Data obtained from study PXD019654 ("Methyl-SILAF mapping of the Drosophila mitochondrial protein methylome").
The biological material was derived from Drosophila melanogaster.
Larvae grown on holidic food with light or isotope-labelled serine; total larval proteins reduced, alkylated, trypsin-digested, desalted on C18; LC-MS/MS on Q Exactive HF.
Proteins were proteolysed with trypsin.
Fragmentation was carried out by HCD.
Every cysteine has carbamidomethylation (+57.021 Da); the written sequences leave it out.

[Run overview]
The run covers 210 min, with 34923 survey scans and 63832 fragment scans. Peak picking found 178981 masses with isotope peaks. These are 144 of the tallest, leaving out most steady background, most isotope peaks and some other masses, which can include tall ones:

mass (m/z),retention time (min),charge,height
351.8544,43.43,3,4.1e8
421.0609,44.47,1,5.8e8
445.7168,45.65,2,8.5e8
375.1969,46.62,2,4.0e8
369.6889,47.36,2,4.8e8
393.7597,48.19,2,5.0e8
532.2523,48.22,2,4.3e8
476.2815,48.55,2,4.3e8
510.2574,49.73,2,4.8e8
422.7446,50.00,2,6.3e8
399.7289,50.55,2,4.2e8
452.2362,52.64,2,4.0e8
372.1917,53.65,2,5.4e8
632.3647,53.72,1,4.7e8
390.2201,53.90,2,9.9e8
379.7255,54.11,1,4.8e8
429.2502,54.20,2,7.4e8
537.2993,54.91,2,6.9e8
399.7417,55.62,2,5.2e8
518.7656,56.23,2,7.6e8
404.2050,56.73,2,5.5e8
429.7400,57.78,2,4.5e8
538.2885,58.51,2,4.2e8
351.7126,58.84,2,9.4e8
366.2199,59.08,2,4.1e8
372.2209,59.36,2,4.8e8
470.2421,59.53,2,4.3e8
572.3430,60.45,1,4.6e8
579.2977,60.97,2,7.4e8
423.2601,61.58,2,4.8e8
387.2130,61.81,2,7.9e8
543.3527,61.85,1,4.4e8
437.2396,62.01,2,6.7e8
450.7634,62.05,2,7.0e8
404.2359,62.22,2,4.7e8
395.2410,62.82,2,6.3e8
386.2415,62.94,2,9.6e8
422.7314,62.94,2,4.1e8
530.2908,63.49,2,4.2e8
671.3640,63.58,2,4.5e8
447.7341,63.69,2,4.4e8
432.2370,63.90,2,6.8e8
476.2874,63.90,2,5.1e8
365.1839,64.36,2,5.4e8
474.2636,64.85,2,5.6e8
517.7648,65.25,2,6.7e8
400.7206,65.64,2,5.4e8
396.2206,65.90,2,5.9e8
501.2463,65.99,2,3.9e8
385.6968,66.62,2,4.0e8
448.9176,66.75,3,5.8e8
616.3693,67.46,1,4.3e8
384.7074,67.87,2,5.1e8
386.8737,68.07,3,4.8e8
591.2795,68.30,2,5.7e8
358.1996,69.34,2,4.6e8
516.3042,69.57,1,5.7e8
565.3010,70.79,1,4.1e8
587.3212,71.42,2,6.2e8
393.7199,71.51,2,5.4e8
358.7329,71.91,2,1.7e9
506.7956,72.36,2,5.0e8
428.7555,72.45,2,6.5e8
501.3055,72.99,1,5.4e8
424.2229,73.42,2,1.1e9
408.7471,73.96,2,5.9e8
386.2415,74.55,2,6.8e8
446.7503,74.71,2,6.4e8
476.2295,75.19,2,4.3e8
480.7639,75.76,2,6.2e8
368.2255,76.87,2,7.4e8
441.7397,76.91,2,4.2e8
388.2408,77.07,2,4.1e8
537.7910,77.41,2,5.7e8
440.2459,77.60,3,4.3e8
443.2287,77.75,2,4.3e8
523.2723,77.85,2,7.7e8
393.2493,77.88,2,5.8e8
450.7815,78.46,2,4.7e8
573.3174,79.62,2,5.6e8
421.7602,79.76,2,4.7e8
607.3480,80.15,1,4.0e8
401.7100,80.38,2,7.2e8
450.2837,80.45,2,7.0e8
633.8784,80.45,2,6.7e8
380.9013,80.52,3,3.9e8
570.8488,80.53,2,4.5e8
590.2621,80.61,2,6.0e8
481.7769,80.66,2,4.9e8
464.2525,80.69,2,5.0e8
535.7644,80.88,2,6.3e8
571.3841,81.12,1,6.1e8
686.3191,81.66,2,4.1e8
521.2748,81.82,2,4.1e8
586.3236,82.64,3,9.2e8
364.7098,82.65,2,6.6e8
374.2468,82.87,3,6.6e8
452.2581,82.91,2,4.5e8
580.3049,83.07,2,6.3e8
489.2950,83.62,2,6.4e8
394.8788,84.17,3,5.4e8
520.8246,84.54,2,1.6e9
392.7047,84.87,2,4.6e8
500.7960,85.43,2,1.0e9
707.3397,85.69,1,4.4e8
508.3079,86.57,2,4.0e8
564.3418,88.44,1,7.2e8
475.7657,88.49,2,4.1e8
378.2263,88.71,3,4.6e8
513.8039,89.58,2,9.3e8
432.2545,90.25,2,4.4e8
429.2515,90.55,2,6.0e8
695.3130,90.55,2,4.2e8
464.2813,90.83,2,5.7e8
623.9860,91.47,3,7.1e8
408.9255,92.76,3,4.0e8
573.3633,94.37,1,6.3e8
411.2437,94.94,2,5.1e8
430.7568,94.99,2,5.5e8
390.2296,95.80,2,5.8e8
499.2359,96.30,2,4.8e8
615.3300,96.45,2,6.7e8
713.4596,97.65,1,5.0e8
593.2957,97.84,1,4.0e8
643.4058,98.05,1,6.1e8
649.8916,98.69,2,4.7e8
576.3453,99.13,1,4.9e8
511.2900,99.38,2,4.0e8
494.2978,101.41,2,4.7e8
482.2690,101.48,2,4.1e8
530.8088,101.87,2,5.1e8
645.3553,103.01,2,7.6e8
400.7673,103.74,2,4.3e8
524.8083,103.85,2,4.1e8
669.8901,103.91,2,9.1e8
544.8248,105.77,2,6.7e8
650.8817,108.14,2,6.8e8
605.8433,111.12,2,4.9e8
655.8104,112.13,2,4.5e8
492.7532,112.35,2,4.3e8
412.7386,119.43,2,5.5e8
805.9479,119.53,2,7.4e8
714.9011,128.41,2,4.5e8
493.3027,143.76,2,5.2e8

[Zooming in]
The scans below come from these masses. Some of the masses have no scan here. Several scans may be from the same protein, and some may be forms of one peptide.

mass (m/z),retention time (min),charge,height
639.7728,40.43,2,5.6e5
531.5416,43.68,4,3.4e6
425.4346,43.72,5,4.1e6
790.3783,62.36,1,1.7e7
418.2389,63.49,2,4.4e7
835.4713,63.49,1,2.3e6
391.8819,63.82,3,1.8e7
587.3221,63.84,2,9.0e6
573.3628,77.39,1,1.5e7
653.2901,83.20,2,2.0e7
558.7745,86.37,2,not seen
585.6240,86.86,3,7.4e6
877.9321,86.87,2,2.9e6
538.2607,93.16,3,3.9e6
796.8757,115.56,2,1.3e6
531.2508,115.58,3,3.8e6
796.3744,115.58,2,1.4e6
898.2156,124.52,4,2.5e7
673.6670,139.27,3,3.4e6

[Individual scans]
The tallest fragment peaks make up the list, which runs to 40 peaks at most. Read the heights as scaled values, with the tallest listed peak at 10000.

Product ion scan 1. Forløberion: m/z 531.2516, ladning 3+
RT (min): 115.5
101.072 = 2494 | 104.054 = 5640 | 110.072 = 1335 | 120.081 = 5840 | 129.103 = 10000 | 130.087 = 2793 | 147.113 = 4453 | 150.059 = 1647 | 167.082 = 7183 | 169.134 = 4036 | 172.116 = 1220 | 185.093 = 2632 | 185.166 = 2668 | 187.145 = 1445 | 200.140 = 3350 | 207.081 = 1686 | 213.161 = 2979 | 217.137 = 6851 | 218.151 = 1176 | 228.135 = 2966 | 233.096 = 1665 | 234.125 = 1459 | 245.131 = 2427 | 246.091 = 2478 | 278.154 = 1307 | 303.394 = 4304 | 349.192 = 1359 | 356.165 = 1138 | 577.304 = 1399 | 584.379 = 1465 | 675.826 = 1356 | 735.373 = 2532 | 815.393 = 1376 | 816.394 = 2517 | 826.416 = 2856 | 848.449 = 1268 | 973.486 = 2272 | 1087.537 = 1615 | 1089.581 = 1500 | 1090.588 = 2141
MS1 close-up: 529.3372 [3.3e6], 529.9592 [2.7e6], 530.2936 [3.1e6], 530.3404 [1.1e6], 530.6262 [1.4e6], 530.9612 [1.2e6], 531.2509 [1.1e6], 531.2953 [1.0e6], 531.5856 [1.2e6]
Matched peaks: [(147.11, "y1+ +K"), (278.15, "y2+ +M"), (826.42, "y7+"), (973.49, "y8+ +F"), (1087.54, "y9+ +N"), (129.10, "y1-H2O+"), (130.09, "y1-NH3+"), (356.17, "b3-H2O+"), (233.10, "a2+"), (104.05, "imm M"), (120.08, "imm F")]
Best candidate: EMLMNFGDKFTMK
How sure: 90%
Protein: Myosin regulatory light chain 2 (Mlc2, P18432)

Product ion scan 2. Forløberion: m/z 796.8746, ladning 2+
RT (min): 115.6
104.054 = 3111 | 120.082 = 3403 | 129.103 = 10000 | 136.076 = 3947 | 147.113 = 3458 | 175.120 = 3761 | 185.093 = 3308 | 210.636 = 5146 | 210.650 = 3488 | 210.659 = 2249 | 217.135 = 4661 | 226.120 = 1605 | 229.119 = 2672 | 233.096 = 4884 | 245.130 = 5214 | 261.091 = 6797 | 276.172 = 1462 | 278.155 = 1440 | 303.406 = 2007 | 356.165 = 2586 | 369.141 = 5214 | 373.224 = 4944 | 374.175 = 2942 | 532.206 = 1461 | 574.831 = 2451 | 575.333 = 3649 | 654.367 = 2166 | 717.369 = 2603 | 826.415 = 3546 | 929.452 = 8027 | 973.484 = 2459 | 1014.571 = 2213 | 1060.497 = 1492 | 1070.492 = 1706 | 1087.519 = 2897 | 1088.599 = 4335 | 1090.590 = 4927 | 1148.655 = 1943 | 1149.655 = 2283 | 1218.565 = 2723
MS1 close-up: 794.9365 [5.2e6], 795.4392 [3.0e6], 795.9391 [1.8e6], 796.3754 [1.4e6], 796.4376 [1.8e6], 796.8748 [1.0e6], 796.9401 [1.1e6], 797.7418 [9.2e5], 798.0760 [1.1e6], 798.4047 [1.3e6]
Matched peaks: [(147.11, "y1+ +K"), (278.16, "y2+ +M"), (654.37, "y5+ +KFT"), (826.42, "y7+ +GD"), (973.48, "y8+ +F"), (1087.52, "y9+ +N"), (1218.57, "y10+ +M"), (261.09, "b2+ +EM"), (374.18, "b3+ +L"), (129.10, "y1-H2O+"), (1070.49, "y9-NH3+"), (356.17, "b3-H2O+"), (233.10, "a2+"), (104.05, "imm M"), (120.08, "imm F")]
Best candidate: EMLMNFGDKFTMK with an M+1 precursor
How sure: 99%
Protein: Myosin regulatory light chain 2 (Mlc2, P18432)

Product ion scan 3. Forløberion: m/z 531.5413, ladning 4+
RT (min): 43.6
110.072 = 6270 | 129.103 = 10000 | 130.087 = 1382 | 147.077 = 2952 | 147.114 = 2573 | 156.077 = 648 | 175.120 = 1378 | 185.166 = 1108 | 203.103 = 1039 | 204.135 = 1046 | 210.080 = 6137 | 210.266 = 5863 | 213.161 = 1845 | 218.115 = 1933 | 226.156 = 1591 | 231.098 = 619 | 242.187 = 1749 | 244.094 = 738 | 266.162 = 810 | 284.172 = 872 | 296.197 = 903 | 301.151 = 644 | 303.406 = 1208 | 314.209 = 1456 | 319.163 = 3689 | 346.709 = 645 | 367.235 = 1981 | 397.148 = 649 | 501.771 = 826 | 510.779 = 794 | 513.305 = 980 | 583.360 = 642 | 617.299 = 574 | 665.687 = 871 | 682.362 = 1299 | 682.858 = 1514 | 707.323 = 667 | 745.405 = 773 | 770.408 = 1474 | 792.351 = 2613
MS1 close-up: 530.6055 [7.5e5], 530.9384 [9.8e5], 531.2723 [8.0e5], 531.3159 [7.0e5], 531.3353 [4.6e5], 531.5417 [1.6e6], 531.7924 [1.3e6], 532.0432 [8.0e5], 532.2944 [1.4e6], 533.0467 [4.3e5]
Matched peaks: [(147.11, "y1+ +K"), (284.17, "y2+ +H"), (583.36, "y5+ +SVL"), (510.78, "y9++"), (770.41, "y13++"), (665.69, "y17+++"), (129.10, "y1-H2O+"), (130.09, "y1-NH3+"), (266.16, "y2-H2O+"), (501.77, "y9-H2O++"), (110.07, "imm H")]
Best candidate: KTEPKPERHPPQDSVLHK
How sure: 90%
Protein: MICOS complex subunit (Mic26-27, Q9VEY5)

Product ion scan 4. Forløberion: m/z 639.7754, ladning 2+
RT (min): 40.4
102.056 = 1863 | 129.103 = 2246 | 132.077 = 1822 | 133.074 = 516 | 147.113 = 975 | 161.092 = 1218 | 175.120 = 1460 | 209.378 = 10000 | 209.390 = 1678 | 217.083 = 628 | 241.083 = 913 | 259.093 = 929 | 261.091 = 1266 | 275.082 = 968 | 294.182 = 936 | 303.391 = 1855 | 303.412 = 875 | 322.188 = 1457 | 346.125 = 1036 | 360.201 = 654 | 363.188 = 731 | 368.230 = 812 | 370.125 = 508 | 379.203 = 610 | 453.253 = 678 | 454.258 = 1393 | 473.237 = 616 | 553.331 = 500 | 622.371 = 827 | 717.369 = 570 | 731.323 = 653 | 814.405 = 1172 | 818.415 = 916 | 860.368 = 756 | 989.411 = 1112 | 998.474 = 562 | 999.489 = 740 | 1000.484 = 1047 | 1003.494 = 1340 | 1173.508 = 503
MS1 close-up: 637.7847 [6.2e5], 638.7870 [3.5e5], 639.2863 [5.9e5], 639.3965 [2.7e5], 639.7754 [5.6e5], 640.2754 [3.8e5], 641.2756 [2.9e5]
Matched peaks: [(161.09, "y2+ +AA"), (473.24, "b5+"), (731.32, "b7+ +EE"), (860.37, "b8+ +E"), (989.41, "b9+ +E"), (102.06, "imm E")]
Best candidate: TGKGEEEEEEAA
How sure: 90%
Protein: Myosin regulatory light chain 2 (Mlc2, P18432)

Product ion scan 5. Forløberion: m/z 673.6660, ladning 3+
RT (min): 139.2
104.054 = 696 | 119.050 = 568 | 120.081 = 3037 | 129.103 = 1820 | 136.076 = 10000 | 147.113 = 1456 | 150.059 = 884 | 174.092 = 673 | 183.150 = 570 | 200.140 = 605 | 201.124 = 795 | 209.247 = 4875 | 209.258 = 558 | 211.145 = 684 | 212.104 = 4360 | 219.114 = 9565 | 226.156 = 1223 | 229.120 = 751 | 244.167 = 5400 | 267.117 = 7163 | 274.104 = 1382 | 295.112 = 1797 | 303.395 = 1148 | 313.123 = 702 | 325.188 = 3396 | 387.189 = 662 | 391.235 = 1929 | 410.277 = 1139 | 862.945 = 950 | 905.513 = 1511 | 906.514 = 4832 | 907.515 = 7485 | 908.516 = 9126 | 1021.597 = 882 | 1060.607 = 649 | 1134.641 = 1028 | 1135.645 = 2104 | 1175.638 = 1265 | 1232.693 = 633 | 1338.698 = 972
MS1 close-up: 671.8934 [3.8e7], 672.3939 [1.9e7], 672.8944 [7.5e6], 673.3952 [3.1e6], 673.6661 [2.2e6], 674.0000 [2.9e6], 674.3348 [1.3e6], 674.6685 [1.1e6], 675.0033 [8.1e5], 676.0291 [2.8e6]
Matched peaks: [(147.11, "y1+ +K"), (244.17, "y2+ +P"), (391.24, "y3+ +F"), (1060.61, "y9+"), (1175.64, "y10+ +D"), (1338.70, "y11+ +Y"), (862.95, "y15++"), (295.11, "b2+ +YM"), (129.10, "y1-H2O+"), (226.16, "y2-H2O+"), (267.12, "a2+"), (274.10, "int ASD"), (387.19, "int ASDL"), (104.05, "imm M"), (120.08, "imm F"), (136.08, "imm Y")]
Best candidate: YMASDLYDEAKDLIFPK
How sure: 90%
Protein: MICOS complex subunit (Mic26-27, Q9VEY5)

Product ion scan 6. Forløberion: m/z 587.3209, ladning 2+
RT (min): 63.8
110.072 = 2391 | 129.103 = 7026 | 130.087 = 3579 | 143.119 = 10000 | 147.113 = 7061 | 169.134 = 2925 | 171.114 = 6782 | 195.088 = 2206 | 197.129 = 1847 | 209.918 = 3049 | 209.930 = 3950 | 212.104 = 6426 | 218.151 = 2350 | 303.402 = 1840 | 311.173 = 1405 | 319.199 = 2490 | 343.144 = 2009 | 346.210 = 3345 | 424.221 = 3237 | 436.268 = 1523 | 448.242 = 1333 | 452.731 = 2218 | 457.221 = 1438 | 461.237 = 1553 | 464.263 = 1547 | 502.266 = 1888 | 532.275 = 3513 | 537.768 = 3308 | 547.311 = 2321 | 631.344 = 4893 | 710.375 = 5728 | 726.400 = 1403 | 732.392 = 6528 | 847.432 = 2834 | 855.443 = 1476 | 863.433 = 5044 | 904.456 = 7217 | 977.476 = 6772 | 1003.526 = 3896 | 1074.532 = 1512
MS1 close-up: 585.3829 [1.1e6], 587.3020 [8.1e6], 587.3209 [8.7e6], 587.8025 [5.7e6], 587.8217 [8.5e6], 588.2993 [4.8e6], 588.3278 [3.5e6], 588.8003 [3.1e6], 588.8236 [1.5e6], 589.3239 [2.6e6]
Matched peaks: [(147.11, "y1+ +K"), (218.15, "y2+ +A"), (319.20, "y3+ +T"), (448.24, "y4+ +E"), (547.31, "y5+ +V"), (710.38, "y6+ +Y"), (847.43, "y7+ +H"), (424.22, "y7++"), (904.46, "y8+ +G"), (452.73, "y8++"), (1003.53, "y9+ +V"), (502.27, "y9++"), (171.11, "b2+ +GI"), (464.26, "b5+ +VGH"), (726.40, "b7+ +YV"), (855.44, "b8+ +E"), (129.10, "y1-H2O+"), (130.09, "y1-NH3+"), (143.12, "a2+"), (436.27, "a5+"), (195.09, "int GH"), (457.22, "int VGHY"), (110.07, "imm H")]
Best candidate: GIVGHYVETAK
How sure: 99%
Protein: MICOS complex subunit (Mic26-27, Q9VEY5)

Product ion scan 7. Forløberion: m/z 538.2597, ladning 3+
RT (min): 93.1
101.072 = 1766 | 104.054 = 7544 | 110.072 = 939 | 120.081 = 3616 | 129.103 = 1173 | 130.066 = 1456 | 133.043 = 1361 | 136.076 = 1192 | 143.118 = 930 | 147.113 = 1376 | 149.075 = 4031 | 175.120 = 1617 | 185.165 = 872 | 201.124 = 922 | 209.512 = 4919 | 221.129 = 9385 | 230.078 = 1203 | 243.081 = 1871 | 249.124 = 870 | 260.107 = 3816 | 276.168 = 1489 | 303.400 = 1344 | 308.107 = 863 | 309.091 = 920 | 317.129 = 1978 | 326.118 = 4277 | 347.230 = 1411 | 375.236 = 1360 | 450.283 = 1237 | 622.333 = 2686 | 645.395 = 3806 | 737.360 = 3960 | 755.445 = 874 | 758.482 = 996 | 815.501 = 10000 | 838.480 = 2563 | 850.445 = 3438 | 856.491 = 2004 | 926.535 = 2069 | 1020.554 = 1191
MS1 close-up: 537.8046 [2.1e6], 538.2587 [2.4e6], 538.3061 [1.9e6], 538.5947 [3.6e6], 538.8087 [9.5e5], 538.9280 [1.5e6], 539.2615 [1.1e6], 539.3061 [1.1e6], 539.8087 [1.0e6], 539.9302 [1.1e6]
Matched peaks: [(175.12, "y1+ +R"), (450.28, "y3+ +KF"), (622.33, "y5+ +GD"), (737.36, "y6+ +D"), (850.45, "y7+ +I"), (1020.55, "y9+ +GL"), (249.12, "b2+ +TF"), (221.13, "a2+"), (120.08, "imm F")]
Best candidate: TFDNDGLIDGDKFR
How sure: 99%
Protein: Myosin regulatory light chain 2 (Mlc2, P18432)
Likely also present: MQGLGLQSLK/2 at m/z 537.80, with y1+ 147.11, b2+ 260.11, b3+ 317.13, y3+ 347.23, y6+ 645.40, y7+ 758.48, y8+ 815.50

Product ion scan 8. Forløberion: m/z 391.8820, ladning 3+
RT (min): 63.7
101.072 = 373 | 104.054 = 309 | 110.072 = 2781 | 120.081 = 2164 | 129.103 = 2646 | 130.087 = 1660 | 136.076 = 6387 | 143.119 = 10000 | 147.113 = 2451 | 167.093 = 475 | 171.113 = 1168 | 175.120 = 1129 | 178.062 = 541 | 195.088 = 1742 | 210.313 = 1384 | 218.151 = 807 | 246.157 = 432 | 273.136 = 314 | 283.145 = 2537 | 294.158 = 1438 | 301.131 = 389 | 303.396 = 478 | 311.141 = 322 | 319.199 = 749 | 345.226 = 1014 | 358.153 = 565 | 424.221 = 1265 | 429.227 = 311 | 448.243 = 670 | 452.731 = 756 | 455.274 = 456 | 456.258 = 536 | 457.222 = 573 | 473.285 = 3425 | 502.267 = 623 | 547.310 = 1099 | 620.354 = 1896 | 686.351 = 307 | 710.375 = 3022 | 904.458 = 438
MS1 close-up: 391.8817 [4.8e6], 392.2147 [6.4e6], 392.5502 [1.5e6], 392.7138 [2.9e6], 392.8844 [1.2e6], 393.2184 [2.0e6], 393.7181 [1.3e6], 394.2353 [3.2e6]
Same neutral mass as scan 6, in a different charge state and at about the same time. Recurring here: that scan's y3+, y4+, y5+, y6+, y7++, y8+, y8++ and y9++.
Matched peaks: [(147.11, "y1+ +K"), (218.15, "y2+ +A"), (319.20, "y3+ +T"), (448.24, "y4+ +E"), (547.31, "y5+ +V"), (710.38, "y6+ +Y"), (424.22, "y7++ +H"), (904.46, "y8+ +G"), (452.73, "y8++"), (502.27, "y9++ +V"), (171.11, "b2+ +GI"), (129.10, "y1-H2O+"), (130.09, "y1-NH3+"), (143.12, "a2+"), (167.09, "int GH-CO"), (195.09, "int GH"), (273.14, "int HY-CO"), (294.16, "int VGH"), (301.13, "int HY"), (358.15, "int GHY"), (457.22, "int VGHY"), (110.07, "imm H"), (136.08, "imm Y")]
Best candidate: GIVGHYVETAK
How sure: 99%
Protein: MICOS complex subunit (Mic26-27, Q9VEY5)

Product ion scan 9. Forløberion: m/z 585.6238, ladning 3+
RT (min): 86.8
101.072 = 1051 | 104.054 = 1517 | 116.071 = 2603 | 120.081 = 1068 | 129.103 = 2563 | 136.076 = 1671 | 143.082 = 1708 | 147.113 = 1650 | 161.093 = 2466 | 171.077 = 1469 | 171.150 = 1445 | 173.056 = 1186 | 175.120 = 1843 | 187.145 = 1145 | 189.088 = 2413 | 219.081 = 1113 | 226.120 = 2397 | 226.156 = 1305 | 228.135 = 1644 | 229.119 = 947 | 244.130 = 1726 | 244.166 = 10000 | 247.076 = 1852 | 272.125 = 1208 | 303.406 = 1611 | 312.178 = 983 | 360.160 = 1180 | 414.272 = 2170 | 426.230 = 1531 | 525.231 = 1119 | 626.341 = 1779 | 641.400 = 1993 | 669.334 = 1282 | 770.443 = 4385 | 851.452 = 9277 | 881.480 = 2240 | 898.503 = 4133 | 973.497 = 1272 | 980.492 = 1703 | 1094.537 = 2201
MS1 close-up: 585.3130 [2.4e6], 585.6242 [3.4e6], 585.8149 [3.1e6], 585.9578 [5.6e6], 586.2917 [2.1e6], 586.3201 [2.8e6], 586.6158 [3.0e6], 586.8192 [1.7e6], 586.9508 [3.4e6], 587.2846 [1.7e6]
Matched peaks: [(175.12, "y1+ +R"), (312.18, "y2+ +H"), (626.34, "y5+ +NSL"), (851.45, "y7+ +PQ"), (426.23, "y7++"), (980.49, "y8+ +E"), (1094.54, "y9+ +N"), (189.09, "b2+ +ST"), (171.08, "b2-H2O+"), (161.09, "a2+"), (360.16, "int IDM"), (101.07, "imm Q"), (104.05, "imm M")]
Best candidate: STIDMLNEPQNSLHR
How sure: 99%
Protein: MICOS complex subunit (Mic26-27, Q9VEY5)

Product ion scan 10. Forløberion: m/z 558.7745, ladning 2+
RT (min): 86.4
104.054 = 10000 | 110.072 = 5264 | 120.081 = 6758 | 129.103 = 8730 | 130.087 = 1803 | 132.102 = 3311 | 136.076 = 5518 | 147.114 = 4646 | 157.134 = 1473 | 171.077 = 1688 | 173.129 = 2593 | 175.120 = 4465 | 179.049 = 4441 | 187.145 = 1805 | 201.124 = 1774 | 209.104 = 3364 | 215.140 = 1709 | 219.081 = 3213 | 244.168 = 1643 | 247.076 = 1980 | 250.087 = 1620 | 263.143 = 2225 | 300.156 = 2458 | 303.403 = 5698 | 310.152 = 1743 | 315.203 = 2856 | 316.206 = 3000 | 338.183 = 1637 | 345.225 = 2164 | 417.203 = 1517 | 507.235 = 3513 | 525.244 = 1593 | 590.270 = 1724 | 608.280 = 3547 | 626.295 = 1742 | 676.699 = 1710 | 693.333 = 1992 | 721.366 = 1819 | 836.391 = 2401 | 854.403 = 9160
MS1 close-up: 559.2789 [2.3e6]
Matched peaks: [(132.10, "y1+ +L"), (263.14, "y2+ +M"), (209.10, "b2+ +AH"), (310.15, "b3+ +T"), (525.24, "b5+ +QS"), (626.30, "b6+ +T"), (854.40, "b8+ +ID"), (507.24, "b5-H2O+"), (608.28, "b6-H2O+"), (721.37, "b7-H2O+"), (836.39, "b8-H2O+"), (417.20, "int STID"), (104.05, "imm M"), (110.07, "imm H")]
Best candidate: AHTQSTIDML
How sure: 99%
Protein: MICOS complex subunit (Mic26-27, Q9VEY5)

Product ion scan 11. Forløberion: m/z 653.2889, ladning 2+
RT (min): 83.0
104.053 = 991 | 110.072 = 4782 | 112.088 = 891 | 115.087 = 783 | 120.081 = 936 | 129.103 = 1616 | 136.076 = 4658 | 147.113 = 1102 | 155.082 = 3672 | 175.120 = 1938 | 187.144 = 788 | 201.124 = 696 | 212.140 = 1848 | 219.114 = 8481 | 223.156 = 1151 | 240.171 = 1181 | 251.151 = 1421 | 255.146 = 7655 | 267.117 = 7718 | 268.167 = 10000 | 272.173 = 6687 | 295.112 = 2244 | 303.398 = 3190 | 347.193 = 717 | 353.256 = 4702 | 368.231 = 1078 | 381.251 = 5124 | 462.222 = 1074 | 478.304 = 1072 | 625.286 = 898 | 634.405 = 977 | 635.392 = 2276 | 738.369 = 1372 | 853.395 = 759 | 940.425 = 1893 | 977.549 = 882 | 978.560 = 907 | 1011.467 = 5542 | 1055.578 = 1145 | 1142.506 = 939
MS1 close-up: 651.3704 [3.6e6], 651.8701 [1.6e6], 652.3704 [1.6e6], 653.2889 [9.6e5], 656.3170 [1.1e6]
Against scan 5, the neutral mass is about 713.41 Da lighter. Recurring here: that scan's b2+ and y1+. Shifted by that mass: that scan's y9+ to 347.19 (y3+ here), y10+ to 462.22 (y4+ here), y11+ to 625.29 (y5+ here).
Matched peaks: [(147.11, "y1+ +K"), (347.19, "y3+ +EA"), (462.22, "y4+ +D"), (625.29, "y5+ +Y"), (738.37, "y6+ +L"), (853.40, "y7+ +D"), (940.43, "y8+ +S"), (1011.47, "y9+ +A"), (1142.51, "y10+ +M"), (295.11, "b2+ +YM"), (129.10, "y1-H2O+"), (201.12, "y2-NH3+"), (267.12, "a2+"), (104.05, "imm M"), (136.08, "imm Y")]
Best candidate: YMASDLYDEAK
How sure: 99%
Protein: MICOS complex subunit (Mic26-27, Q9VEY5)

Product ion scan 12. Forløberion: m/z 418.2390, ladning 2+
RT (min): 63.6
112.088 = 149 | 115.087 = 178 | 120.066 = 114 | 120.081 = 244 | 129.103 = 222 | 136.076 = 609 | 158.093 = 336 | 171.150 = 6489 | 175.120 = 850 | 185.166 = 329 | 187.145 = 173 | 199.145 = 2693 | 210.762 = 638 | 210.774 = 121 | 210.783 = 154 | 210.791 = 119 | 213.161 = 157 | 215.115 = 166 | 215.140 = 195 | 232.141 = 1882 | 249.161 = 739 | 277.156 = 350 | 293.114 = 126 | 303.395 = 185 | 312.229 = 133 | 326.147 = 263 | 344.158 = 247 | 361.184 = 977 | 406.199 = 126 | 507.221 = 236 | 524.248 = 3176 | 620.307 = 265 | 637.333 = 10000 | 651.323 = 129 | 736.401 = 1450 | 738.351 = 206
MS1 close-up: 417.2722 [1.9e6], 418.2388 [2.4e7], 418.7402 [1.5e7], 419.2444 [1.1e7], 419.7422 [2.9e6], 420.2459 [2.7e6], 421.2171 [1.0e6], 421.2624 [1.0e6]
Matched peaks: [(175.12, "y1+ +R"), (232.14, "y2+ +G"), (361.18, "y3+ +E"), (524.25, "y4+ +Y"), (637.33, "y5+ +L"), (736.40, "y6+ +V"), (199.15, "b2+ +VV"), (312.23, "b3+ +L"), (158.09, "y1-NH3+"), (215.12, "y2-NH3+"), (344.16, "y3-NH3+"), (507.22, "y4-NH3+"), (620.31, "y5-NH3+"), (171.15, "a2+"), (185.17, "int VL-CO"), (213.16, "int VL"), (249.16, "int LY-CO"), (277.16, "int LY"), (293.11, "int YE"), (406.20, "int LYE"), (112.09, "imm R-NH3"), (136.08, "imm Y")]
Best candidate: VVLYEGR
How sure: 99%
Protein: MICOS complex subunit (Mic26-27, Q9VEY5)

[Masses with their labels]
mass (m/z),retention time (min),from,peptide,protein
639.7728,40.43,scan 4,TGKGEEEEEEAA,Mlc2
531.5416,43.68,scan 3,KTEPKPERHPPQDSVLHK,Mic26-27
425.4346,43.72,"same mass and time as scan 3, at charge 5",KTEPKPERHPPQDSVLHK,Mic26-27
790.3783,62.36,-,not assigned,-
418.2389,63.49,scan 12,VVLYEGR,Mic26-27
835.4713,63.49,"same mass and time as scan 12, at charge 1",VVLYEGR,Mic26-27
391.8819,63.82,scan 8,GIVGHYVETAK,Mic26-27
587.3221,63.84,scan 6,GIVGHYVETAK,Mic26-27
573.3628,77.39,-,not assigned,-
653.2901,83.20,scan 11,YMASDLYDEAK,Mic26-27
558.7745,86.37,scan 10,AHTQSTIDML,Mic26-27
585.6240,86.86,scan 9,STIDMLNEPQNSLHR,Mic26-27
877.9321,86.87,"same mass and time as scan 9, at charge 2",STIDMLNEPQNSLHR,Mic26-27
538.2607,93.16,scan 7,TFDNDGLIDGDKFR,Mlc2
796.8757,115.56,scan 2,EMLMNFGDKFTMK with an M+1 precursor,Mlc2
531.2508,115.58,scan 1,EMLMNFGDKFTMK,Mlc2
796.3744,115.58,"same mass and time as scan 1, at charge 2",EMLMNFGDKFTMK,Mlc2
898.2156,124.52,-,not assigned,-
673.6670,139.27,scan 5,YMASDLYDEAKDLIFPK,Mic26-27

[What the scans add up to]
- Scans 1, 2, 4 and 7: 3 peptides of Myosin regulatory light chain 2 (Mlc2, P18432). These scans cover residues 158-184 and 211-222 of its 222 residues.
- Scans 3, 5, 6, 8, 9, 10, 11 and 12: 7 peptides of MICOS complex subunit (Mic26-27, Q9VEY5). These scans cover residues 49-66, 91-120, 169-175 and 208-224 of its 226 residues.